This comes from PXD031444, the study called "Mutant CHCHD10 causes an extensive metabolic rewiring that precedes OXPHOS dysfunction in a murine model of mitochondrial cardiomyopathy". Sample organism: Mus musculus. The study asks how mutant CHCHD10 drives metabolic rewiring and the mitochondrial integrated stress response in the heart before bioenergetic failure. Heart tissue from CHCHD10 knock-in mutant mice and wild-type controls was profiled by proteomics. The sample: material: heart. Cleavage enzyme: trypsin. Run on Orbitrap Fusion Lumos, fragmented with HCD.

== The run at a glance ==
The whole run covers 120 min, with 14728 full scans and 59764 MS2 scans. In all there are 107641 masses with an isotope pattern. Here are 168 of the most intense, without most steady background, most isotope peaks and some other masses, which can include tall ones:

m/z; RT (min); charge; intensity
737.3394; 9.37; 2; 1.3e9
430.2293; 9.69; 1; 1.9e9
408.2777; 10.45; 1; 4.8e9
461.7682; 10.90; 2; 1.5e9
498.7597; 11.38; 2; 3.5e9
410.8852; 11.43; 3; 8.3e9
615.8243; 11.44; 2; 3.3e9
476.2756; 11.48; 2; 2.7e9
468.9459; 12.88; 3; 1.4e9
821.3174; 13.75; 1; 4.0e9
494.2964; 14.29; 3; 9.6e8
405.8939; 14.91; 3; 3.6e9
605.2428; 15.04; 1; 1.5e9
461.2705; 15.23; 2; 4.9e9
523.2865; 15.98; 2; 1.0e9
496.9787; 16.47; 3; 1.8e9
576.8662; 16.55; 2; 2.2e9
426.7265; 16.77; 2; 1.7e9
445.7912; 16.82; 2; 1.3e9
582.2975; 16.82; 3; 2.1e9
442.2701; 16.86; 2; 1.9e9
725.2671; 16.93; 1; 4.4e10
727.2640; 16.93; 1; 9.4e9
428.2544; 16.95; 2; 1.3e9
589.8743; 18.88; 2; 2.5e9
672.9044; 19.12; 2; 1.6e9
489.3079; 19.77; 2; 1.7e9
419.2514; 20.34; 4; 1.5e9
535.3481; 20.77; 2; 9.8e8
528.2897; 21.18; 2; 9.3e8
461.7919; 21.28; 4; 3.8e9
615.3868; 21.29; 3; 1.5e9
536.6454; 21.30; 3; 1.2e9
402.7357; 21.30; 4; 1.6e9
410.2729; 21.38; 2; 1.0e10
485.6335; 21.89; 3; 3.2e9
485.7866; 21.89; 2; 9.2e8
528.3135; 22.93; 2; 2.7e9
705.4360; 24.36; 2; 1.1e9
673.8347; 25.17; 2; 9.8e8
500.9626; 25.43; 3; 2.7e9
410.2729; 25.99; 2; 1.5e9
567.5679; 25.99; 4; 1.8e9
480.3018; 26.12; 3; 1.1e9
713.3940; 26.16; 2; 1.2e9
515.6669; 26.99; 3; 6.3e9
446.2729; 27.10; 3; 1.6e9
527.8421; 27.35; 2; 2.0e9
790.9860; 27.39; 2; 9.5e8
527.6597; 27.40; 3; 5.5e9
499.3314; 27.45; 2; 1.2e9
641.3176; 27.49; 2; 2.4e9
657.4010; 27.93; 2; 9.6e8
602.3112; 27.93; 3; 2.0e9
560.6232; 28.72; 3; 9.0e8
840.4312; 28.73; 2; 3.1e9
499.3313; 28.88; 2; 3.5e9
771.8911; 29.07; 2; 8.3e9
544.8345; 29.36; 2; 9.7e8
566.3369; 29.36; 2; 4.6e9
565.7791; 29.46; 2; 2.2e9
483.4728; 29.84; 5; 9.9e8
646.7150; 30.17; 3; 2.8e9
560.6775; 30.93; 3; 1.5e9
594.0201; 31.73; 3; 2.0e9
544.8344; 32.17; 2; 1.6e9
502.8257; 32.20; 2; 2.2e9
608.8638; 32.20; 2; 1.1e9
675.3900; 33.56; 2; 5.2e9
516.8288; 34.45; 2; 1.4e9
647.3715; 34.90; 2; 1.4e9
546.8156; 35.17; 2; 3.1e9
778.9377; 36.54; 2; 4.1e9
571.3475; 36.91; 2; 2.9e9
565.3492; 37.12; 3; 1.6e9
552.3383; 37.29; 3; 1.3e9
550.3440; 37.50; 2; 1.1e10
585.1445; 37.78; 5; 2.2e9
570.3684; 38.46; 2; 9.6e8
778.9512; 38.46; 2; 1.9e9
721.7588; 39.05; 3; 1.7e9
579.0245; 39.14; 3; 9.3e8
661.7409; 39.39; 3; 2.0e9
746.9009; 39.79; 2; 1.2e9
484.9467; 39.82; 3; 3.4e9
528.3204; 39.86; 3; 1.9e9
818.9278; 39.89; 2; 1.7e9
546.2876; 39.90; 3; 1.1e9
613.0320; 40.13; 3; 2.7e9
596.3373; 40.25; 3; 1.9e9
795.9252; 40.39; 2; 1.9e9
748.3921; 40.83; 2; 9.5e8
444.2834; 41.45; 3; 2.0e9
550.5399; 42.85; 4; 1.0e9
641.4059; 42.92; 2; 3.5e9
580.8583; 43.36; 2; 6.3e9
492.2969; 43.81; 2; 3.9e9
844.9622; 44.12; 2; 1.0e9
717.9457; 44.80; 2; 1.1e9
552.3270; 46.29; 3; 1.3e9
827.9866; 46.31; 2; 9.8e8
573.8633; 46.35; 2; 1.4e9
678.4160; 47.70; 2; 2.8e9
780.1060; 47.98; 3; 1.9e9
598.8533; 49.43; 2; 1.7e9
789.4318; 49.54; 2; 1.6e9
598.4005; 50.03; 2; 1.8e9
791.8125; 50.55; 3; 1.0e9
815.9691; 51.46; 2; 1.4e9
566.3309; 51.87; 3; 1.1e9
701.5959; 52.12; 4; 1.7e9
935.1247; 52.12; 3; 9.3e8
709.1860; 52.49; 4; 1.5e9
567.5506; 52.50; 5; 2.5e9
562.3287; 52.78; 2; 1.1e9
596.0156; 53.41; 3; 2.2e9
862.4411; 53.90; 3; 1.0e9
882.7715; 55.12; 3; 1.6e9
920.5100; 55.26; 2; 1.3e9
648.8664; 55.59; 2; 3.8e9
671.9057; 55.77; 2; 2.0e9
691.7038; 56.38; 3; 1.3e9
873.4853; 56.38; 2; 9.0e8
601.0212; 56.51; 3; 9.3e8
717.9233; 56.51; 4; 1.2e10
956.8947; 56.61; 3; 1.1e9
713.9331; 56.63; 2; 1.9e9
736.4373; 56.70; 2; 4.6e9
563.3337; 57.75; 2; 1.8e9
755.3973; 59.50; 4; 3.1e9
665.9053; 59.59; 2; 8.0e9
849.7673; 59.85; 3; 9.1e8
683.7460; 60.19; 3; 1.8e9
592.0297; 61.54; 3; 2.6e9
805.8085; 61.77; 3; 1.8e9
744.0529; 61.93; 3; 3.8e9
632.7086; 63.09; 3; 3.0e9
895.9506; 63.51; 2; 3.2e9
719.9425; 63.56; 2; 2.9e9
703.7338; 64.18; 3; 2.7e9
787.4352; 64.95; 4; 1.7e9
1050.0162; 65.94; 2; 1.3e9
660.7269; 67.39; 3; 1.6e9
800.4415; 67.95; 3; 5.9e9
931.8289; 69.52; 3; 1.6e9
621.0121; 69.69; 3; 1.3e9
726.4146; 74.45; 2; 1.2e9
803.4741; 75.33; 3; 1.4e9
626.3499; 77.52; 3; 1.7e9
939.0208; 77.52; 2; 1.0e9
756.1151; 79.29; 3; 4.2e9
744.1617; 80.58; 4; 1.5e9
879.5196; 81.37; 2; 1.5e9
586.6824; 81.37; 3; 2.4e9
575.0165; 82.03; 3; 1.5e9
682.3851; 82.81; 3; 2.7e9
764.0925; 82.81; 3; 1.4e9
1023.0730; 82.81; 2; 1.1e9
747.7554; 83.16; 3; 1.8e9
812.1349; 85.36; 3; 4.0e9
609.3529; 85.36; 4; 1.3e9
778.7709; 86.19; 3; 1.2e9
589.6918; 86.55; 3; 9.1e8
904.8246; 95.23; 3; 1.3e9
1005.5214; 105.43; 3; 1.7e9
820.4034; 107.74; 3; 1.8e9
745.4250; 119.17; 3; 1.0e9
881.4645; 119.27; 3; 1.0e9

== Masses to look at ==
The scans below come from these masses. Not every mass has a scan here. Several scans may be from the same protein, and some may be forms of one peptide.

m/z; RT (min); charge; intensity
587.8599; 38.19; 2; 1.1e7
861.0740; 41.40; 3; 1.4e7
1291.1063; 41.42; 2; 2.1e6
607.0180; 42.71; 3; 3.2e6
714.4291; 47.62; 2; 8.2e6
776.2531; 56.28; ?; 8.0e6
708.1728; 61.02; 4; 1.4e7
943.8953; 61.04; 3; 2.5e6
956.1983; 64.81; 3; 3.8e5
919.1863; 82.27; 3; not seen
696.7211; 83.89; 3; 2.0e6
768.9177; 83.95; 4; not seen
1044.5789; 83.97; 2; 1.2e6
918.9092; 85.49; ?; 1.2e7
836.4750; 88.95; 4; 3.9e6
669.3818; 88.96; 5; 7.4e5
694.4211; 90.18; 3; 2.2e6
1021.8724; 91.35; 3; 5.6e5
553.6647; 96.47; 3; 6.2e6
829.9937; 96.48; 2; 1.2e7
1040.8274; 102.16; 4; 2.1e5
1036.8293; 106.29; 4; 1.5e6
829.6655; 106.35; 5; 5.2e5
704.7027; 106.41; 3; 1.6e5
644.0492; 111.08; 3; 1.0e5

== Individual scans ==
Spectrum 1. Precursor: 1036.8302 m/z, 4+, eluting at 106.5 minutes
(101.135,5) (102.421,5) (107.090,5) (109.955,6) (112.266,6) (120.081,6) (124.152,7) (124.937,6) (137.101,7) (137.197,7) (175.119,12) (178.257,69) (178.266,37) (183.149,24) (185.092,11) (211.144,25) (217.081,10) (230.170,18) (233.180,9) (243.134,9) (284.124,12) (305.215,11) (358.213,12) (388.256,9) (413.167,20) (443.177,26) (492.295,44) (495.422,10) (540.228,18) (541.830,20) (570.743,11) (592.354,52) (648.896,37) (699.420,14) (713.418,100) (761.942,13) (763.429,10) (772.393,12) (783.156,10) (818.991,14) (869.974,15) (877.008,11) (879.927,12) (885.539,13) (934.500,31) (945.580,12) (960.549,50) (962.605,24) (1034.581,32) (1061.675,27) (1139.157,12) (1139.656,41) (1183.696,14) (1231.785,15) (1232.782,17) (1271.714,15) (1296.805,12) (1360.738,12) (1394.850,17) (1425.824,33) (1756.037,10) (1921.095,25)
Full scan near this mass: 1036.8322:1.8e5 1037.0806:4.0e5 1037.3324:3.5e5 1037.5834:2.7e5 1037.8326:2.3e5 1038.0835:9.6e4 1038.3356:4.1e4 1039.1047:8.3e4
Identified fragments: 175.119 (y1) | 962.605 (y6) | 1061.675 (y7) | 1231.785 (y9) | 1394.850 (y10) | 818.991 (y12²⁺) | 960.549 (y15²⁺) | 1139.157 (y18²⁺) | 492.295 (b3²⁺) | 541.830 (b4²⁺) | 1183.696 (b5) | 592.354 (b5²⁺) | 648.896 (b6²⁺) | 1425.824 (b7) | 713.418 (b7²⁺) | 761.942 (b8²⁺) | 869.974 (b10²⁺) | 934.500 (b11²⁺) | 945.580 (y6-NH3) | 183.149 (int PL-CO) | 185.092 (int PS) | 211.144 (int PL) | 217.081 (int SE) | 243.134 (int IE) | 284.124 (int PAD) | 358.213 (int PLF) | 413.167 (int PADE) | 443.177 (int EPSE) | 540.228 (int PSEEP) | 120.081 (F immonium) | 305.215 (whole tag) | 1232.782 (y9+i)
Leading candidate: [+304.2071]-K[+304.2071]MDVTIEPSEEPLFPADELYGIVGANLK[+304.2071]R (confidence 0.99)
Source protein: Methylcrotonoyl-CoA carboxylase beta chain, mitochondrial (Mccc2, Q3ULD5)

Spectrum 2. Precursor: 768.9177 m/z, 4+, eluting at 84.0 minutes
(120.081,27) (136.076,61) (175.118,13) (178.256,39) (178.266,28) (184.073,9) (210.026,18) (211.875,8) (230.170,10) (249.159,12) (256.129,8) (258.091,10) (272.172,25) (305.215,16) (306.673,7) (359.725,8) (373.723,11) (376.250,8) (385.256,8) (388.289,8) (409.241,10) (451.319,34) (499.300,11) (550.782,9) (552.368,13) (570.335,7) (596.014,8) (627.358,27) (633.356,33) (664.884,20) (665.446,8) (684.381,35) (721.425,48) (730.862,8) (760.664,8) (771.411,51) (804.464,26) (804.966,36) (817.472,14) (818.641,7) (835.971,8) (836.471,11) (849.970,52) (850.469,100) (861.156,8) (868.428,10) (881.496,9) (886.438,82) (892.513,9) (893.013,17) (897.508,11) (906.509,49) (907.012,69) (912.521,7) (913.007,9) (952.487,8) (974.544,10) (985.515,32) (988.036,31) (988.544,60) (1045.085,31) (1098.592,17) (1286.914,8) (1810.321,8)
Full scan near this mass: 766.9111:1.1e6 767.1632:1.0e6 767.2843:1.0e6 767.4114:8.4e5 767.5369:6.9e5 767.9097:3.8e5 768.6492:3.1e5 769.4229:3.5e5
Identified fragments: 175.118 (y1) | 272.172 (y2) | 385.256 (y3) | 499.300 (y4) | 570.335 (y5) | 627.358 (y6) | 684.381 (y7) | 771.411 (y8) | 886.438 (y9) | 985.515 (y10) | 1098.592 (y11) | 376.250 (b1) | 633.356 (b3) | 817.472 (b5) | 664.884 (b9²⁺) | 721.425 (b10²⁺) | 849.970 (b12²⁺) | 906.509 (b13²⁺) | 988.036 (b14²⁺) | 868.428 (y9-H2O) | 897.508 (b13-H2O²⁺) | 258.091 (int PC[+57.0215]) | 136.076 (Y immonium) | 305.215 (whole tag) | 850.469 (b12²⁺+i) | 907.012 (b13²⁺+i) | 988.544 (b14²⁺+i)
Leading candidate: [+304.2071]-AQEIALQNRLPC[+57.0215]IYLVDSGGANLPR (confidence 0.90)
Source protein: Methylcrotonoyl-CoA carboxylase beta chain, mitochondrial (Mccc2, Q3ULD5)

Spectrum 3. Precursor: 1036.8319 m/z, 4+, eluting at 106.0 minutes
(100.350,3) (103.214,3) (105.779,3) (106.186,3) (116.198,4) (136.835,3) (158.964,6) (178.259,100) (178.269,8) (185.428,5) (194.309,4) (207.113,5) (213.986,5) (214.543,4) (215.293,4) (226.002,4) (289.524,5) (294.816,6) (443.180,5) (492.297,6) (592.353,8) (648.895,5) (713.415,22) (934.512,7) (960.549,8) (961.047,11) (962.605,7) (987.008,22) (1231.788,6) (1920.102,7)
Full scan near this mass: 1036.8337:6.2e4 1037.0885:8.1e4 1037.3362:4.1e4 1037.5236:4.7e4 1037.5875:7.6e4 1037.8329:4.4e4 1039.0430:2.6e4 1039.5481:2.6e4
Same precursor as scan 1. The peaks in common include that scan's b3²⁺, b5²⁺, b6²⁺, b7²⁺, b11²⁺, y6, y9 and y15²⁺.
Identified fragments: 962.605 (y6) | 1231.788 (y9) | 1920.102 (y15) | 960.549 (y15²⁺) | 492.297 (b3²⁺) | 592.353 (b5²⁺) | 648.895 (b6²⁺) | 713.415 (b7²⁺) | 934.512 (b11²⁺) | 443.180 (int EPSE) | 961.047 (y15²⁺+i)
Leading candidate: [+304.2071]-K[+304.2071]MDVTIEPSEEPLFPADELYGIVGANLK[+304.2071]R (confidence 0.90)
Source protein: Methylcrotonoyl-CoA carboxylase beta chain, mitochondrial (Mccc2, Q3ULD5)

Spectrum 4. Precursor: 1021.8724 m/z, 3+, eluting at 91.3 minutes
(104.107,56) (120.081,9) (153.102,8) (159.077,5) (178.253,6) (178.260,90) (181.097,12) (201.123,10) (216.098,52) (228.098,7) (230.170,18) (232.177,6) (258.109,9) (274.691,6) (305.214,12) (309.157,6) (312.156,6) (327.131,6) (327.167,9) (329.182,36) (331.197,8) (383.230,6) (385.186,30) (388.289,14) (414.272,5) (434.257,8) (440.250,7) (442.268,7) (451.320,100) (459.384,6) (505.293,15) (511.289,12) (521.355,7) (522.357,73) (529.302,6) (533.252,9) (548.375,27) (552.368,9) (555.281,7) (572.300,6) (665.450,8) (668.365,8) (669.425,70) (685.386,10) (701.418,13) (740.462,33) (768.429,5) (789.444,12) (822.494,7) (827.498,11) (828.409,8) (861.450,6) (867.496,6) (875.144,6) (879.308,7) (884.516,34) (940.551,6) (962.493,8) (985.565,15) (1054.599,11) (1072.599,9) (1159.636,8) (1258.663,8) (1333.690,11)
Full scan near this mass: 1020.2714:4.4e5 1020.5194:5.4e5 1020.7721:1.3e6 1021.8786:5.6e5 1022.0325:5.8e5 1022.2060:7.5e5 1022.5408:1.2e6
Identified fragments: 451.320 (y1) | 522.357 (y2) | 669.425 (y3) | 740.462 (y4) | 827.498 (y5) | 884.516 (y6) | 985.565 (y7) | 1072.599 (y8) | 1159.636 (y9) | 1333.690 (y11) | 216.098 (b2) | 329.182 (b3) | 442.268 (b4) | 529.302 (b5) | 685.386 (b7) | 312.156 (b3-NH3) | 511.289 (b5-H2O) | 668.365 (b7-NH3) | 768.429 (b8-H2O) | 867.496 (b9-H2O) | 414.272 (a4) | 159.077 (int SA) | 201.123 (int LS) | 120.081 (F immonium) | 305.214 (whole tag)
Leading candidate: TNLLSGVTVSALSADTSLSSSSTGSAFAK[+304.2071] (confidence 0.99)
Source protein: Mitochondrial antiviral-signaling protein (Mavs, Q8VCF0)

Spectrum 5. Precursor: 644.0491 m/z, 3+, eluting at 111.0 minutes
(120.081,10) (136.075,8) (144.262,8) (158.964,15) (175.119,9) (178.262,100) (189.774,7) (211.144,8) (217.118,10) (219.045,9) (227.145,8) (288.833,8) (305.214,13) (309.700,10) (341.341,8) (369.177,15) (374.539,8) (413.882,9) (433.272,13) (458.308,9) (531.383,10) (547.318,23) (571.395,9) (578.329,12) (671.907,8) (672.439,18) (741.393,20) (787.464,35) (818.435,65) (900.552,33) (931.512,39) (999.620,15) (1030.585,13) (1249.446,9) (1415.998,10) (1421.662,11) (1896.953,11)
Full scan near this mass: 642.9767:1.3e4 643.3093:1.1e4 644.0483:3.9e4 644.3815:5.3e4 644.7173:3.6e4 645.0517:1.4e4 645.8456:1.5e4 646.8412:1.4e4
Identified fragments: 175.119 (y1) | 458.308 (y4) | 571.395 (y5) | 672.439 (y6) | 787.464 (y7) | 900.552 (y8) | 999.620 (y9) | 433.272 (b1) | 547.318 (b2) | 818.435 (b5) | 931.512 (b6) | 1030.585 (b7) | 305.214 (whole tag)
Leading candidate: [+304.2071]-QNVDGLVLDTLAVIR (confidence 0.99)
Source protein: RING finger and SPRY domain-containing protein 1 (Rspry1, Q8BVR6)

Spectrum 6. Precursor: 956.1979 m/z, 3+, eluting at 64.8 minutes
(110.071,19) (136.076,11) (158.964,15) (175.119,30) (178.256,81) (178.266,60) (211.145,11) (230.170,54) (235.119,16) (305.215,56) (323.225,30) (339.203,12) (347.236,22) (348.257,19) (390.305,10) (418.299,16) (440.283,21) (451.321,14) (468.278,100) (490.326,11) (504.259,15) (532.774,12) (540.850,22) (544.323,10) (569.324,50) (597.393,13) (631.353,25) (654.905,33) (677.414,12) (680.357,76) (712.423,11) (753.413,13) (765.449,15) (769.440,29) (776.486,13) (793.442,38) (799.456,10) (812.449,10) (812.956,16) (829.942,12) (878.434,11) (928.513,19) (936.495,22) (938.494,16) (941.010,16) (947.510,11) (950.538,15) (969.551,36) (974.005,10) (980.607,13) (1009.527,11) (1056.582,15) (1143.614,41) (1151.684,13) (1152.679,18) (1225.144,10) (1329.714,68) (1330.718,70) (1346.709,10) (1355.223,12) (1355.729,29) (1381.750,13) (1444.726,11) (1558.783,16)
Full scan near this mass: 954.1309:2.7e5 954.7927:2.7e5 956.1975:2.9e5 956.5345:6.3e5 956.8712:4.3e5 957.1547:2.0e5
Identified fragments: 175.119 (y1) | 544.323 (y4) | 631.353 (y5) | 969.551 (y8) | 1056.582 (y9) | 1143.614 (y10) | 1329.714 (y12) | 1558.783 (y14) | 1225.144 (y19²⁺) | 418.299 (b1) | 490.326 (b3²⁺) | 540.850 (b4²⁺) | 597.393 (b5²⁺) | 654.905 (b6²⁺) | 769.440 (b8²⁺) | 812.956 (b9²⁺) | 941.010 (b12-NH3²⁺) | 390.305 (a1) | 339.203 (int PLQ) | 776.486 (int K[+304.2071]ETI) | 305.215 (whole tag) | 1330.718 (y12+i)
Leading candidate: [+304.2071]-LK[+304.2071]ETIDNN[+0.9840]SVSSPLQSLQQR (confidence 0.65); or [+304.2071]-LK[+304.2071]ETIDN[+0.9840]NSVSSPLQSLQQR (confidence 0.30)
Source protein: Eukaryotic translation initiation factor 3 subunit E (Eif3e, P60229)

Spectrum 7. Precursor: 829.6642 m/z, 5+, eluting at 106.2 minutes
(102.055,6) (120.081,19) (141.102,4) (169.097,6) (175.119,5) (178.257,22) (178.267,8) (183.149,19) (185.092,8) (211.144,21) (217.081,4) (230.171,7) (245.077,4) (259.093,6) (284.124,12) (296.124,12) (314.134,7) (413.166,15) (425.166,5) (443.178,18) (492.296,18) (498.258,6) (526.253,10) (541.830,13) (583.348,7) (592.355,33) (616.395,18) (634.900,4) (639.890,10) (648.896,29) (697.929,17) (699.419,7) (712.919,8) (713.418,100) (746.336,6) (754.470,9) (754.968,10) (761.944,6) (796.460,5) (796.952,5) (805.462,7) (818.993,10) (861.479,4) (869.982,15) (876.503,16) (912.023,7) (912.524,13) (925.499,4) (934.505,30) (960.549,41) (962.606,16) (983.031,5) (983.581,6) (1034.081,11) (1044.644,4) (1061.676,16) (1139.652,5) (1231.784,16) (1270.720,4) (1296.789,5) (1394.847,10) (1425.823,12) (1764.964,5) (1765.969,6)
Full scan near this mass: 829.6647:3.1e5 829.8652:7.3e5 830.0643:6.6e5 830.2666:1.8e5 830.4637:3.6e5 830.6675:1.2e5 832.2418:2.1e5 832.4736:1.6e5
The same neutral mass as scan 1, in a different charge state and at about the same time. Recurring here: scan 1's b11²⁺, y1, y6, y7, y9, y10, y12²⁺ and y15²⁺.
Identified fragments: 175.119 (y1) | 962.606 (y6) | 1061.676 (y7) | 1231.784 (y9) | 616.395 (y9²⁺) | 1394.847 (y10) | 697.929 (y10²⁺) | 754.470 (y11²⁺) | 818.993 (y12²⁺) | 876.503 (y13²⁺) | 912.023 (y14²⁺) | 960.549 (y15²⁺) | 1034.081 (y16²⁺) | 983.581 (b3) | 492.296 (b3²⁺) | 541.830 (b4²⁺) | 592.355 (b5²⁺) | 1296.789 (b6) | 648.896 (b6²⁺) | 1425.823 (b7) | 713.418 (b7²⁺) | 761.944 (b8²⁺) | 805.462 (b9²⁺) | 869.982 (b10²⁺) | 934.505 (b11²⁺) | 983.031 (b12²⁺) | 1044.644 (y7-NH3) | 583.348 (b5-H2O²⁺) | 639.890 (b6-H2O²⁺) | 796.460 (b9-H2O²⁺) | 796.952 (b9-NH3²⁺) | 925.499 (b11-H2O²⁺) | 141.102 (int PA-CO) | 169.097 (int PA) | 183.149 (int PL-CO) | 185.092 (int PS) | 211.144 (int PL) | 217.081 (int SE) | 245.077 (int DE) | 259.093 (int EE) | 284.124 (int PAD) | 296.124 (int EPS-H2O) | 314.134 (int EPS) | 413.166 (int PADE) | 443.178 (int EPSE) | 526.253 (int PADEL) | 102.055 (E immonium) | 120.081 (F immonium) | 754.968 (y11²⁺+i) | 912.524 (y14²⁺+i)
Leading candidate: [+304.2071]-K[+304.2071]MDVTIEPSEEPLFPADELYGIVGANLK[+304.2071]R (confidence 0.99)
Source protein: Methylcrotonoyl-CoA carboxylase beta chain, mitochondrial (Mccc2, Q3ULD5)

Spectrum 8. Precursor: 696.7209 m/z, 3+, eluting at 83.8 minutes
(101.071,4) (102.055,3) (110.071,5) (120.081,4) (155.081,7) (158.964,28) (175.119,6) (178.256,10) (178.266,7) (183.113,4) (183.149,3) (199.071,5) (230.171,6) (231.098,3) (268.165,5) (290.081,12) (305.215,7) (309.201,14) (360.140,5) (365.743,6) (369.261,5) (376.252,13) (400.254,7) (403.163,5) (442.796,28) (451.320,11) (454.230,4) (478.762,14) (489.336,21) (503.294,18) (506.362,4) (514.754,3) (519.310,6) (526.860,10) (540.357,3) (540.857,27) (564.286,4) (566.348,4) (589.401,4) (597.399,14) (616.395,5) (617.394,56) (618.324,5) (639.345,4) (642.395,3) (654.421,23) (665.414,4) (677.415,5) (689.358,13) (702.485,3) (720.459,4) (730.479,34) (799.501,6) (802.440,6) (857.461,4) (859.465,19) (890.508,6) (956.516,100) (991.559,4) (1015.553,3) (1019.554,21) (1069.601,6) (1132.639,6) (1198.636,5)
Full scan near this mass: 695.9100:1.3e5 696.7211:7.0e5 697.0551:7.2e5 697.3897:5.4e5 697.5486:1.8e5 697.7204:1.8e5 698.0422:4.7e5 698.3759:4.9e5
Identified fragments: 175.119 (y1) | 503.294 (y4) | 618.324 (y5) | 689.358 (y6) | 802.440 (y7) | 859.465 (y8) | 956.516 (y9) | 478.762 (y9²⁺) | 1069.601 (y10) | 1198.636 (y11) | 376.252 (b1) | 489.336 (b2) | 617.394 (b3) | 730.479 (b4) | 890.508 (b5) | 1019.554 (b6) | 1132.639 (b7) | 589.401 (a3) | 702.485 (a4) | 991.559 (a6) | 155.081 (int PG) | 268.165 (int LPG) | 290.081 (int C[+57.0215]E) | 403.163 (int IC[+57.0215]E) | 454.230 (int PGLAD) | 101.071 (Q immonium) | 102.055 (E immonium) | 305.215 (whole tag)
Leading candidate: [+304.2071]-ALQIC[+57.0215]ELPGLADQVTR (confidence 0.99)
Source protein: Mitochondrial antiviral-signaling protein (Mavs, Q8VCF0)

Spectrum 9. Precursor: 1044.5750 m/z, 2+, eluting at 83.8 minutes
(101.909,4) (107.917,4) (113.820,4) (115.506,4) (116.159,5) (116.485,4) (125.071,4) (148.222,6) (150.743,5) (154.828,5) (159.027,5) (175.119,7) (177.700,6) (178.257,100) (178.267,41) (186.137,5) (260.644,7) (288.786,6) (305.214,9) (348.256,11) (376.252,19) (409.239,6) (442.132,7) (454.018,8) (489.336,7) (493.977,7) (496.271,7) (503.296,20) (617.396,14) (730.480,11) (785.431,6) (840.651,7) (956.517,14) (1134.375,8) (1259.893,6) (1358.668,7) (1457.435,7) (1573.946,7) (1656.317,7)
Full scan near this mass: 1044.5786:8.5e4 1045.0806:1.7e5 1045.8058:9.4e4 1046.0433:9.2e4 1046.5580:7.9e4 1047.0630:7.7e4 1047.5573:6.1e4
The same neutral mass as scan 8, at another charge and at about the same time. Recurring here: scan 8's b1, b2, b3, b4, y1, y4 and y9.
Identified fragments: 175.119 (y1) | 503.296 (y4) | 956.517 (y9) | 1358.668 (y12) | 376.252 (b1) | 489.336 (b2) | 617.396 (b3) | 730.480 (b4) | 348.256 (a1) | 305.214 (whole tag)
Leading candidate: [+304.2071]-ALQIC[+57.0215]ELPGLADQVTR (confidence 0.90)
Source protein: Mitochondrial antiviral-signaling protein (Mavs, Q8VCF0)

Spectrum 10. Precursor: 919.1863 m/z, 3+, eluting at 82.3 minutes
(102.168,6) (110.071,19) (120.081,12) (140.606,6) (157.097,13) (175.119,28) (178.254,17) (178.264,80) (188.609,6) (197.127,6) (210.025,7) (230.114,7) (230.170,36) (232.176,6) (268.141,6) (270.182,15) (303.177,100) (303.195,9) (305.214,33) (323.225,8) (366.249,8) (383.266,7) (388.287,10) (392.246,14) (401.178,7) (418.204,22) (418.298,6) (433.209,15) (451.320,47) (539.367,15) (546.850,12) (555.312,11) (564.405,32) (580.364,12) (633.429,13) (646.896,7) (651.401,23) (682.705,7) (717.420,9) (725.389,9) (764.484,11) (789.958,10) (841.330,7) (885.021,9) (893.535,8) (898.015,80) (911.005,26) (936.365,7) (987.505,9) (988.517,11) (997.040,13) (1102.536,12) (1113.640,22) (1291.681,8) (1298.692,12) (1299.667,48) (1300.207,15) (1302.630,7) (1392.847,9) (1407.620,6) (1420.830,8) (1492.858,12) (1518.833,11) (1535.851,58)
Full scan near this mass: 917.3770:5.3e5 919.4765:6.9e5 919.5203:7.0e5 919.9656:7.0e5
Identified fragments: 451.320 (y1) | 580.364 (y2) | 651.401 (y3) | 764.484 (y4) | 893.535 (y5) | 885.021 (y10²⁺) | 392.246 (b1) | 555.312 (b2) | 987.505 (b6) | 1102.536 (b7) | 120.081 (F immonium) | 305.214 (whole tag)
Leading candidate: [+304.2071]-SYFGLDDQSIK[+304.2071]EIAEK[+304.2071] (confidence 0.90)
Source protein: Interferon gamma inducible protein 47 (Ifi47, Q99M59)

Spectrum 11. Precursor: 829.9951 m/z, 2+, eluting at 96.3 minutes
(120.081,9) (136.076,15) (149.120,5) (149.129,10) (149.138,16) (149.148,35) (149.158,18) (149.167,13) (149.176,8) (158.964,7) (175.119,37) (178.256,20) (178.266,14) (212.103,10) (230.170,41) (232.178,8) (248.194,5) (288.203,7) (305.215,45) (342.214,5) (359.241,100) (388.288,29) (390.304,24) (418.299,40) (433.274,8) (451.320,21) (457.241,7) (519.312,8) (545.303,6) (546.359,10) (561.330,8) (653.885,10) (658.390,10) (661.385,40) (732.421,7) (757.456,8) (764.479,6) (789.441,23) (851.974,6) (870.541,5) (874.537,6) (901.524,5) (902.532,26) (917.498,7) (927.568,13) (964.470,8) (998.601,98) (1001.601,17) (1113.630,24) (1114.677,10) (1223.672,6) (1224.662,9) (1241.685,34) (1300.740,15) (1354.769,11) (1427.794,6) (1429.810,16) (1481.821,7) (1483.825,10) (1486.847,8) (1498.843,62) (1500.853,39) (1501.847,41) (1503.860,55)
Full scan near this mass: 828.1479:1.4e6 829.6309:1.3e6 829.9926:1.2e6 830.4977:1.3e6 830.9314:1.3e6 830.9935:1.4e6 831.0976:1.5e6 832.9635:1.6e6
Identified fragments: 175.119 (y1) | 288.203 (y2) | 359.241 (y3) | 545.303 (y5) | 658.390 (y6) | 757.456 (y7) | 870.541 (y8) | 927.568 (y9) | 998.601 (y10) | 1113.630 (y11) | 1241.685 (y12) | 418.299 (b1) | 546.359 (b2) | 661.385 (b3) | 732.421 (b4) | 789.441 (b5) | 902.532 (b6) | 1001.601 (b7) | 1114.677 (b8) | 1300.740 (b10) | 342.214 (y3-NH3) | 457.241 (y4-NH3) | 1223.672 (y12-H2O) | 1224.662 (y12-NH3) | 390.304 (a1) | 874.537 (a6) | 305.215 (whole tag)
Leading candidate: [+304.2071]-IQDAGLVLADALR (confidence 0.99)
Source protein: Hydroxyacid-oxoacid transhydrogenase, mitochondrial (Adhfe1, Q8R0N6)

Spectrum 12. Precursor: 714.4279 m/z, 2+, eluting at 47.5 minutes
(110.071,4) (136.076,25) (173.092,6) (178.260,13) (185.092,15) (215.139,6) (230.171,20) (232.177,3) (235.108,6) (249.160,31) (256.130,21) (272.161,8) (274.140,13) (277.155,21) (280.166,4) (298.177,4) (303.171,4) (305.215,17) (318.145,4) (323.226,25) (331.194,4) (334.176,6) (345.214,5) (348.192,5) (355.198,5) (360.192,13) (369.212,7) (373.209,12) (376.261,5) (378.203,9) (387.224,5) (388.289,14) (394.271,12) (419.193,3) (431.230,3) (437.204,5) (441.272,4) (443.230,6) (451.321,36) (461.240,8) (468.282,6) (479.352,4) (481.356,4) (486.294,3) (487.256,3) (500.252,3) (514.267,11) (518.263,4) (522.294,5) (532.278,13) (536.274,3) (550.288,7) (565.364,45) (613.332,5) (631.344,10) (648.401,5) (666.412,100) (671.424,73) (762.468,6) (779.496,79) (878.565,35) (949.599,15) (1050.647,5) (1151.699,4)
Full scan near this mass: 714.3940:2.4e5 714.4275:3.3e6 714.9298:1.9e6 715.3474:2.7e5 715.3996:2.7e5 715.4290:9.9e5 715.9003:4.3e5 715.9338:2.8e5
Identified fragments: 451.321 (y1) | 565.364 (y2) | 666.412 (y3) | 779.496 (y4) | 878.565 (y5) | 949.599 (y6) | 1050.647 (y7) | 1151.699 (y8) | 277.155 (b2) | 378.203 (b3) | 550.288 (b5) | 648.401 (y3-H2O) | 762.468 (y4-NH3) | 360.192 (b3-H2O) | 461.240 (b4-H2O) | 532.278 (b5-H2O) | 631.344 (b6-H2O) | 249.160 (a2) | 522.294 (a5) | 173.092 (int TA) | 215.139 (int LT) | 256.130 (int TTA-H2O) | 272.161 (int TAV) | 274.140 (int TTA) | 373.209 (int TTAV) | 387.224 (int LTTA) | 136.076 (Y immonium) | 305.215 (whole tag)
Leading candidate: YLTTAVITNK[+304.2071] (confidence 0.99)
Source protein: Eukaryotic translation initiation factor 3 subunit E (Eif3e, P60229)

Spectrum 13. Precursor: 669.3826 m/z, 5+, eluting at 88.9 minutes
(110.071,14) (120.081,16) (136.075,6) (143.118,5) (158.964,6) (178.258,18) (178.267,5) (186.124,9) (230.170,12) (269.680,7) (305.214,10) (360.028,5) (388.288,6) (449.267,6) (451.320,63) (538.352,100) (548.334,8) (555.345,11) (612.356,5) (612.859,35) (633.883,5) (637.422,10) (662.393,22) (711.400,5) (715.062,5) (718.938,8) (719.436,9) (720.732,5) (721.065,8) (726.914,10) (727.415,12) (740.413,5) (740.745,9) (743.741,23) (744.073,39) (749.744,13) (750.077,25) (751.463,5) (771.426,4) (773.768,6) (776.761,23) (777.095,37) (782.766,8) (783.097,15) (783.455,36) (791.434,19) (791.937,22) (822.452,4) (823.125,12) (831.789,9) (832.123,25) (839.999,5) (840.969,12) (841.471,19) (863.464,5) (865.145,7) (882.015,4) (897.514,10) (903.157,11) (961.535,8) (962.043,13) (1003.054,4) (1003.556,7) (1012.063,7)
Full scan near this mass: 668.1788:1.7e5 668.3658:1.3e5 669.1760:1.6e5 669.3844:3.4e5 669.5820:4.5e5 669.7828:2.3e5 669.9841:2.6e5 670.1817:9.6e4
Identified fragments: 451.320 (y1) | 538.352 (y2) | 269.680 (y2²⁺) | 637.422 (y3) | 751.463 (y4) | 1003.556 (y15²⁺) | 449.267 (b2) | 548.334 (b3) | 555.345 (b5²⁺) | 612.859 (b6²⁺) | 726.914 (b8²⁺) | 791.434 (b9²⁺) | 840.969 (b10²⁺) | 897.514 (b11²⁺) | 961.535 (b12²⁺) | 1012.063 (b13²⁺) | 720.732 (b14³⁺) | 749.744 (b15³⁺) | 782.766 (b16³⁺) | 831.789 (b17³⁺) | 1003.054 (b13-H2O²⁺) | 110.071 (H immonium) | 120.081 (F immonium) | 305.214 (whole tag) | 721.065 (b14³⁺+i) | 727.415 (b8²⁺+i) | 750.077 (b15³⁺+i) | 783.097 (b16³⁺+i) | 791.937 (b9²⁺+i) | 832.123 (b17³⁺+i) | 841.471 (b10²⁺+i) | 962.043 (b12²⁺+i)
Leading candidate: [+304.2071]-SGVEK[+304.2071]DLDEVLQTHSVFVNVSK[+304.2071] (confidence 0.99)
Source protein: Ribosome maturation protein SBDS (Sbds, P70122)

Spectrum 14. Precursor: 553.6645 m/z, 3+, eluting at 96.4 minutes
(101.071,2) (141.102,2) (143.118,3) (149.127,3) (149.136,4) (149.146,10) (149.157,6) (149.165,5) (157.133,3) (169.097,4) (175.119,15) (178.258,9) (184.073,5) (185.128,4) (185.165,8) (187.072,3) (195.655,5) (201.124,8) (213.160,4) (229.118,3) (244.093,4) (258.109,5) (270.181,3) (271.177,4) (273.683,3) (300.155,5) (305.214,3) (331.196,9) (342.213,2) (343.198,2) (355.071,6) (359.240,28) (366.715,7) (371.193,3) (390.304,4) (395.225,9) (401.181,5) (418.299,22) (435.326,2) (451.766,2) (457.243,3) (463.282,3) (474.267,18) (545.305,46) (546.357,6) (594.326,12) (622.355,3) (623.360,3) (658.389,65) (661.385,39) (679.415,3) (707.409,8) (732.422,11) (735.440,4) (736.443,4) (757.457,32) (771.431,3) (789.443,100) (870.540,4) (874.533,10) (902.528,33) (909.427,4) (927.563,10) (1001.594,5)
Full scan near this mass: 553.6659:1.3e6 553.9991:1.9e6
The same neutral mass as scan 11, in a different charge state and at about the same time. The peaks in common include scan 11's b7, y1, y3, y5, y6, y7, y8 and y9.
Identified fragments: 175.119 (y1) | 359.240 (y3) | 474.267 (y4) | 545.305 (y5) | 658.389 (y6) | 757.457 (y7) | 870.540 (y8) | 927.563 (y9) | 418.299 (b1) | 546.357 (b2) | 661.385 (b3) | 732.422 (b4) | 789.443 (b5) | 902.528 (b6) | 1001.594 (b7) | 271.177 (y2-NH3) | 342.213 (y3-NH3) | 457.243 (y4-NH3) | 771.431 (b5-H2O) | 390.304 (a1) | 874.533 (a6) | 157.133 (int LA-CO) | 185.128 (int LA) | 185.165 (int LV-CO) | 187.072 (int DA) | 213.160 (int LV) | 244.093 (int QD) | 258.109 (int ADA) | 270.181 (int GLV) | 300.155 (int LAD) | 371.193 (int LADA) | 101.071 (Q immonium) | 305.214 (whole tag)
Leading candidate: [+304.2071]-IQDAGLVLADALR (confidence 0.99)
Source protein: Hydroxyacid-oxoacid transhydrogenase, mitochondrial (Adhfe1, Q8R0N6)

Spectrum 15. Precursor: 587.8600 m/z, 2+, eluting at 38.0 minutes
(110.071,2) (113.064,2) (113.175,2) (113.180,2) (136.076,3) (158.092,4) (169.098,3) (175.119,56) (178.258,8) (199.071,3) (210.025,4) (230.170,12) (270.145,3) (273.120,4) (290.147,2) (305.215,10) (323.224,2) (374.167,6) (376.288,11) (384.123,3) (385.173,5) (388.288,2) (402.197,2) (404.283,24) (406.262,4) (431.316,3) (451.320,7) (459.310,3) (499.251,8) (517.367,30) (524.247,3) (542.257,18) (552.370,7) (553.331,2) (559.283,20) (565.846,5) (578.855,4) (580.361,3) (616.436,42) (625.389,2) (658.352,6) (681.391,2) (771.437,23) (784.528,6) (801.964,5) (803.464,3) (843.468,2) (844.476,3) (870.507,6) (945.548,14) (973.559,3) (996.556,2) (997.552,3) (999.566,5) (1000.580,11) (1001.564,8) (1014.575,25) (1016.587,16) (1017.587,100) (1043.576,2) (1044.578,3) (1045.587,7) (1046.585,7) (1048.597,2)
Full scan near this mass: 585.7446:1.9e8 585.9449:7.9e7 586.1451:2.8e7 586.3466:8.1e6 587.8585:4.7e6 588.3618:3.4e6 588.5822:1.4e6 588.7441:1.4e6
Identified fragments: 175.119 (y1) | 290.147 (y2) | 559.283 (y5) | 658.352 (y6) | 771.437 (y7) | 404.283 (b1) | 517.367 (b2) | 616.436 (b3) | 784.528 (b5) | 158.092 (y1-NH3) | 273.120 (y2-NH3) | 374.167 (y3-NH3) | 542.257 (y5-NH3) | 376.288 (a1) | 578.855 (prec-H2O²⁺) | 169.098 (int PA) | 270.145 (int PAT) | 385.173 (int PATD) | 305.215 (whole tag)
Leading candidate: [+304.2071]-VLVPATDR (confidence 0.99)
Source protein: Eukaryotic translation initiation factor 3 subunit E (Eif3e, P60229)

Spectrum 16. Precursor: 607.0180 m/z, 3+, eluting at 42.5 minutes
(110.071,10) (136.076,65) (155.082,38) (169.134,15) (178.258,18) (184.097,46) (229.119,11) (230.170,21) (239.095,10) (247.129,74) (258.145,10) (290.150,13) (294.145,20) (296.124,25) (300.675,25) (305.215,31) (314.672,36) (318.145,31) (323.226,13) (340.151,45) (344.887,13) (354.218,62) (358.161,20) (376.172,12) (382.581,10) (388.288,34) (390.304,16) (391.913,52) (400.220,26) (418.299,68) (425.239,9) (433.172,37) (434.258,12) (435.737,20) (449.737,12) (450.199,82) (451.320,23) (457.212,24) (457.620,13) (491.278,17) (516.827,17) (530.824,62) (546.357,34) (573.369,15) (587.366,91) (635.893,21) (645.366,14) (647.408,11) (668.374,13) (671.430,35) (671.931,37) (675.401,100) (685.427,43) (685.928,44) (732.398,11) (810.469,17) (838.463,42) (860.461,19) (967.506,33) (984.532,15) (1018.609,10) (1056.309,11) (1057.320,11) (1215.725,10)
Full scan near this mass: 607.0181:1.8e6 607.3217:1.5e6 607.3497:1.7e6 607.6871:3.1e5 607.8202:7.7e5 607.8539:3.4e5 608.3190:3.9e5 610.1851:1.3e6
Identified fragments: 296.124 (y2) | 450.199 (y4) | 434.258 (b1) | 491.278 (b2) | 314.672 (b3²⁺) | 530.824 (b4²⁺) | 587.366 (b5²⁺) | 635.893 (b6²⁺) | 685.427 (b7²⁺) | 433.172 (y4-NH3) | 318.145 (int PGY) | 110.071 (H immonium) | 136.076 (Y immonium) | 305.215 (whole tag) | 685.928 (b7²⁺+i)
Leading candidate: [+304.2071]-EGHK[+304.2071]LPVPGYN (confidence 0.99)
Source protein: Cytochrome c oxidase assembly protein COX11, mitochondrial (Cox11, Q6P8I6)

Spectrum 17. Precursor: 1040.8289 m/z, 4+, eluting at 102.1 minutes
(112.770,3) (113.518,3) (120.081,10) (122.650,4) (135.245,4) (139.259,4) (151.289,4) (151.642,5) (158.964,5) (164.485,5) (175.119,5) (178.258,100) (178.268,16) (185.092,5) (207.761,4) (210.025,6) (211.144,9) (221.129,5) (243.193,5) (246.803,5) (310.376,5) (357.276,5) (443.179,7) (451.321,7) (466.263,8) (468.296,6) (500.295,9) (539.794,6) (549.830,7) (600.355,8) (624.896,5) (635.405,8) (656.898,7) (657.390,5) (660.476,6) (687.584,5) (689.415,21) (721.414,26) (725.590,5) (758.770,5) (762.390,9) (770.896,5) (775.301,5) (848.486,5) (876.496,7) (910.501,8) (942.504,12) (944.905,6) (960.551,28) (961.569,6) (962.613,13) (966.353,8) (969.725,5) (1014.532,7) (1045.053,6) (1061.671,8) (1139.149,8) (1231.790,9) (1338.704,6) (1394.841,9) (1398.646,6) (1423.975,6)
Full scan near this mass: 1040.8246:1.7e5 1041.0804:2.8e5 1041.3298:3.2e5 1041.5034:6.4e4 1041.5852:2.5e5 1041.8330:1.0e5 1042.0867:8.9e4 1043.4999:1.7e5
Relative to scan 3, the neutral mass is about 15.99 Da heavier. The peaks in common include scan 3's y6, y9 and y15²⁺. Moved by the same mass, divided by the ion's charge: scan 3's b3²⁺ to 500.295, b5²⁺ to 600.355, b6²⁺ to 656.898, b7²⁺ to 721.414, b11²⁺ to 942.504.
Identified fragments: 175.119 (y1) | 962.613 (y6) | 1061.671 (y7) | 1231.790 (y9) | 1394.841 (y10) | 876.496 (y13²⁺) | 960.551 (y15²⁺) | 1139.149 (y18²⁺) | 500.295 (b3²⁺) | 549.830 (b4²⁺) | 600.355 (b5²⁺) | 656.898 (b6²⁺) | 721.414 (b7²⁺) | 942.504 (b11²⁺) | 689.415 (y10-NH3²⁺) | 443.179 (int EPSE) | 120.081 (F immonium)
Leading candidate: [+304.2071]-K[+304.2071]M[+15.9949]DVTIEPSEEPLFPADELYGIVGANLK[+304.2071]R (confidence 0.90)
Source protein: Methylcrotonoyl-CoA carboxylase beta chain, mitochondrial (Mccc2, Q3ULD5)

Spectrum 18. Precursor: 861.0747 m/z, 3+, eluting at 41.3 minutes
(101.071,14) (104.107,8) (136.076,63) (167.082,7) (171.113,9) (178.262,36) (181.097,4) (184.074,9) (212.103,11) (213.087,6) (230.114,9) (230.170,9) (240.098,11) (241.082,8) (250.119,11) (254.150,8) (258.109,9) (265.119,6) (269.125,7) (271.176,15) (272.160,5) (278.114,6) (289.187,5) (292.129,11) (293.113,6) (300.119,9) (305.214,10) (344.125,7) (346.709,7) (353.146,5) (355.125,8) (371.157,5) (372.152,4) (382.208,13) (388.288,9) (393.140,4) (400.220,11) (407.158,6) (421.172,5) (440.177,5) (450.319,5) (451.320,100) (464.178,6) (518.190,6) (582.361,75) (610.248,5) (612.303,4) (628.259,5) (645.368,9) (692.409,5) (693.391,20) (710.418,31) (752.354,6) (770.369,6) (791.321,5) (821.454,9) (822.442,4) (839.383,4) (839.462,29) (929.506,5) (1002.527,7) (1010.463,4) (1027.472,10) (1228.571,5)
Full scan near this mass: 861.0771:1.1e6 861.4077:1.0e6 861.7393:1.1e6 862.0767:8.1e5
Identified fragments: 451.320 (y1) | 582.361 (y2) | 710.418 (y3) | 839.462 (y4) | 1002.527 (y5) | 171.113 (b2) | 272.160 (b3) | 400.220 (b4) | 612.303 (b6) | 770.369 (b8) | 692.409 (y3-H2O) | 693.391 (y3-NH3) | 821.454 (y4-H2O) | 822.442 (y4-NH3) | 254.150 (b3-H2O) | 382.208 (b4-H2O) | 752.354 (b8-H2O) | 839.383 (b9-H2O) | 1027.472 (b11-H2O) | 212.103 (int TQ-H2O) | 213.087 (int PD) | 230.114 (int TQ) | 240.098 (int QE-H2O) | 250.119 (int NY-CO) | 258.109 (int QE) | 265.119 (int TY) | 278.114 (int NY) | 292.129 (int YQ) | 293.113 (int YE) | 300.119 (int PDS) | 371.157 (int PDSA) | 372.152 (int QEN) | 407.158 (int ENY) | 421.172 (int YQE) | 101.071 (Q immonium) | 136.076 (Y immonium) | 305.214 (whole tag)
Leading candidate: LGTQPDSASSTYQENYEQMK[+304.2071] (confidence 0.99)
Source protein: Methylcrotonoyl-CoA carboxylase beta chain, mitochondrial (Mccc2, Q3ULD5)

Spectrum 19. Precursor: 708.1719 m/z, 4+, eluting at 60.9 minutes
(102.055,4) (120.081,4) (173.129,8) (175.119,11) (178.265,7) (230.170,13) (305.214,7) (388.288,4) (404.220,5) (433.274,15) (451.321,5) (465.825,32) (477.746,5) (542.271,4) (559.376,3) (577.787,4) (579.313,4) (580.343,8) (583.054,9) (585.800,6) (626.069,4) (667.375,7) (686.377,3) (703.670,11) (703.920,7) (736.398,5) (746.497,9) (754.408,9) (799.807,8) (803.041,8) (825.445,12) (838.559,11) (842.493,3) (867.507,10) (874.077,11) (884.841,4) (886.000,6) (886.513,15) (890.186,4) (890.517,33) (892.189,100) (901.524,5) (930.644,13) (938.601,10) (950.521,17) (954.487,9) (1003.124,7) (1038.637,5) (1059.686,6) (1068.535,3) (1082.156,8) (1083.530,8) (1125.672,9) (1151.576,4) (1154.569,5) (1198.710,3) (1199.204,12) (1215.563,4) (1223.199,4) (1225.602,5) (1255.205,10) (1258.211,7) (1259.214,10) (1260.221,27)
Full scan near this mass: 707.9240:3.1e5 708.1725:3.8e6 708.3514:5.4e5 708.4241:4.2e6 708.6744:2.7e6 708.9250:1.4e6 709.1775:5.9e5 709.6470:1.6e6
Identified fragments: 175.119 (y1) | 930.644 (y5) | 465.825 (y5²⁺) | 1059.686 (y6) | 746.497 (y7²⁺) | 803.041 (y8²⁺) | 838.559 (y9²⁺) | 559.376 (y9³⁺) | 874.077 (y10²⁺) | 583.054 (y10³⁺) | 938.601 (y11²⁺) | 626.069 (y11³⁺) | 1003.124 (y12²⁺) | 1038.637 (y13²⁺) | 1082.156 (y14²⁺) | 1125.672 (y15²⁺) | 1199.204 (y16²⁺) | 799.807 (y16³⁺) | 433.274 (b1) | 580.343 (b2) | 667.375 (b3) | 754.408 (b4) | 825.445 (b5) | 954.487 (b6) | 1083.530 (b7) | 1154.569 (b8) | 1225.602 (b9) | 886.000 (b11²⁺) | 950.521 (b12²⁺) | 736.398 (b4-H2O) | 703.670 (prec-H2O⁴⁺) | 703.920 (prec-NH3⁴⁺) | 102.055 (E immonium) | 120.081 (F immonium) | 305.214 (whole tag)
Leading candidate: [+304.2071]-QFSSAEEAALK[+304.2071]EPIIK[+304.2071]R (confidence 0.99)
Source protein: Methylcrotonoyl-CoA carboxylase beta chain, mitochondrial (Mccc2, Q3ULD5)

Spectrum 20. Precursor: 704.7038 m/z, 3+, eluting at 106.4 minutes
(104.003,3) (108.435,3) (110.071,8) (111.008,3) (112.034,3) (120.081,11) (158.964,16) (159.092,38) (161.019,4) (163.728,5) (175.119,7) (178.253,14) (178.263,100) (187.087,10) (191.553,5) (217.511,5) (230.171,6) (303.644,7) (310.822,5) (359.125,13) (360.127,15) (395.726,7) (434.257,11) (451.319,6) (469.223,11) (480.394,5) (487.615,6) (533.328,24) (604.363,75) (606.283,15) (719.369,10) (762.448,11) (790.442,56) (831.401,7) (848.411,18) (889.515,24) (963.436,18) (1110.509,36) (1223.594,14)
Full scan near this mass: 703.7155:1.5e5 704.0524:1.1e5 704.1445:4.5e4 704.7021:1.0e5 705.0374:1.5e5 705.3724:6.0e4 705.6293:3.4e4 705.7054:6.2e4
Identified fragments: 175.119 (y1) | 469.223 (y3) | 606.283 (y4) | 303.644 (y4²⁺) | 719.369 (y5) | 848.411 (y6) | 963.436 (y7) | 1110.509 (y8) | 1223.594 (y9) | 434.257 (b1) | 533.328 (b2) | 604.363 (b3) | 790.442 (b4) | 889.515 (b5) | 762.448 (a4) | 110.071 (H immonium) | 120.081 (F immonium) | 159.092 (W immonium)
Leading candidate: [+304.2071]-EVAWVIFDEIHYMR (confidence 0.99)
Source protein: Exosome RNA helicase MTR4 (Mtrex, Q9CZU3)

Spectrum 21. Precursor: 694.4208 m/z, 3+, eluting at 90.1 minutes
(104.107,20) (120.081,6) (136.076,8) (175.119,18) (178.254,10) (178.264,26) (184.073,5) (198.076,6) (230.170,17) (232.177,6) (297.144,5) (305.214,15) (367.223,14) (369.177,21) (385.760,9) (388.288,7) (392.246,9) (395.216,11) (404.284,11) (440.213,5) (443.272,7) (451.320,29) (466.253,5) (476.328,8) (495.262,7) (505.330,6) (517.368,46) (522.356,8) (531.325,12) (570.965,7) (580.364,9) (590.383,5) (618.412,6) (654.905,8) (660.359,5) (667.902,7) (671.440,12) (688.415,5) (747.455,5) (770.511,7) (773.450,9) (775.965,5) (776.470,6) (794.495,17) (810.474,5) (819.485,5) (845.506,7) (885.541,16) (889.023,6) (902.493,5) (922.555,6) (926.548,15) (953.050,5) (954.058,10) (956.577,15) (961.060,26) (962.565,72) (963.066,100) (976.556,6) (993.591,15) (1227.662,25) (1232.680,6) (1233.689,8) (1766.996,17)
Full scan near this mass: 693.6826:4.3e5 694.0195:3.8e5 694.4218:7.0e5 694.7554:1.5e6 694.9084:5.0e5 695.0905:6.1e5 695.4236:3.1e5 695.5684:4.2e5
Identified fragments: 175.119 (y1) | 531.325 (y5) | 660.359 (y6) | 773.450 (y7) | 902.493 (y8) | 667.902 (y9²⁺) | 845.506 (y12²⁺) | 392.246 (b1) | 505.330 (b2) | 618.412 (b3) | 747.455 (b4) | 590.383 (b5²⁺) | 654.905 (b6²⁺) | 775.965 (b8²⁺) | 819.485 (b9²⁺) | 810.474 (b9-H2O²⁺) | 889.023 (b11-NH3²⁺) | 688.415 (prec-H2O³⁺) | 305.214 (whole tag) | 776.470 (b8²⁺+i)
Leading candidate: [+304.2071]-SLLEK[+304.2071]ELESVGIR (confidence 0.99)
Source protein: Developmentally-regulated GTP-binding protein 2 (Drg2, Q9QXB9)
Further peaks fit a co-eluting peptide: [+304.2071]-VLPGVDALSNV/2 at m/z 694.41, with 517.368 (b2) | 671.440 (b4) | 770.511 (b5) | 885.541 (b6) | 956.577 (b7)

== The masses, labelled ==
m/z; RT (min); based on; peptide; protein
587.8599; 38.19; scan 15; [+304.2071]-VLVPATDR; Eif3e
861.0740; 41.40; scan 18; LGTQPDSASSTYQENYEQMK[+304.2071]; Mccc2
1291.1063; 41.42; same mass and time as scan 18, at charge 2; LGTQPDSASSTYQENYEQMK[+304.2071]; Mccc2
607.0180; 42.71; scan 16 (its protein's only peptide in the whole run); [+304.2071]-EGHK[+304.2071]LPVPGYN; Cox11 (rests on one peptide)
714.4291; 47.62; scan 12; YLTTAVITNK[+304.2071]; Eif3e
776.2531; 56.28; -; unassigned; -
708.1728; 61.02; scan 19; [+304.2071]-QFSSAEEAALK[+304.2071]EPIIK[+304.2071]R; Mccc2
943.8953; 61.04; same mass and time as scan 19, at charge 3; [+304.2071]-QFSSAEEAALK[+304.2071]EPIIK[+304.2071]R; Mccc2
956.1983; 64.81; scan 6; [+304.2071]-LK[+304.2071]ETIDNN[+0.9840]SVSSPLQSLQQR (site uncertain); Eif3e
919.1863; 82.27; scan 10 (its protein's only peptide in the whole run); [+304.2071]-SYFGLDDQSIK[+304.2071]EIAEK[+304.2071]; Ifi47 (rests on one peptide)
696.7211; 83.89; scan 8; [+304.2071]-ALQIC[+57.0215]ELPGLADQVTR; Mavs
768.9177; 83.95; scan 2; [+304.2071]-AQEIALQNRLPC[+57.0215]IYLVDSGGANLPR; Mccc2
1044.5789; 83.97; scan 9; [+304.2071]-ALQIC[+57.0215]ELPGLADQVTR; Mavs
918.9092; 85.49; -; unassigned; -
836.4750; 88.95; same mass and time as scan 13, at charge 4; [+304.2071]-SGVEK[+304.2071]DLDEVLQTHSVFVNVSK[+304.2071]; Sbds
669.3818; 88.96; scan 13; [+304.2071]-SGVEK[+304.2071]DLDEVLQTHSVFVNVSK[+304.2071]; Sbds
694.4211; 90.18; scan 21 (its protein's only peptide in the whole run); [+304.2071]-SLLEK[+304.2071]ELESVGIR; Drg2 (rests on one peptide)
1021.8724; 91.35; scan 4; TNLLSGVTVSALSADTSLSSSSTGSAFAK[+304.2071]; Mavs
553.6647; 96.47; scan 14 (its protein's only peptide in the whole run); [+304.2071]-IQDAGLVLADALR; Adhfe1 (rests on one peptide)
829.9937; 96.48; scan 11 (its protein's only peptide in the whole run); [+304.2071]-IQDAGLVLADALR; Adhfe1 (rests on one peptide)
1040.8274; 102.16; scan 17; [+304.2071]-K[+304.2071]M[+15.9949]DVTIEPSEEPLFPADELYGIVGANLK[+304.2071]R; Mccc2
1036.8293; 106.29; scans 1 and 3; [+304.2071]-K[+304.2071]MDVTIEPSEEPLFPADELYGIVGANLK[+304.2071]R; Mccc2
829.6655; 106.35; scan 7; [+304.2071]-K[+304.2071]MDVTIEPSEEPLFPADELYGIVGANLK[+304.2071]R; Mccc2
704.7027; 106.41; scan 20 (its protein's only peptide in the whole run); [+304.2071]-EVAWVIFDEIHYMR; Mtrex (rests on one peptide)
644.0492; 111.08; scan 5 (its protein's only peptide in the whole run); [+304.2071]-QNVDGLVLDTLAVIR; Rspry1 (rests on one peptide)

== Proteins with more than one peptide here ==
- Scans 1, 2, 3, 7, 17, 18 and 19: 4 peptides of Methylcrotonoyl-CoA carboxylase beta chain, mitochondrial (Mccc2, Q3ULD5). These scans cover residues 31-50, 156-180, 299-327 and 496-512 of its 563 residues.
- Scans 4, 8 and 9: 2 peptides of Mitochondrial antiviral-signaling protein (Mavs, Q8VCF0). These scans cover residues 75-90 and 235-263 of its 503 residues.
- Scans 6, 12 and 15: 3 peptides of Eukaryotic translation initiation factor 3 subunit E (Eif3e, P60229). These scans cover residues 156-163, 192-211 and 256-265 of its 445 residues.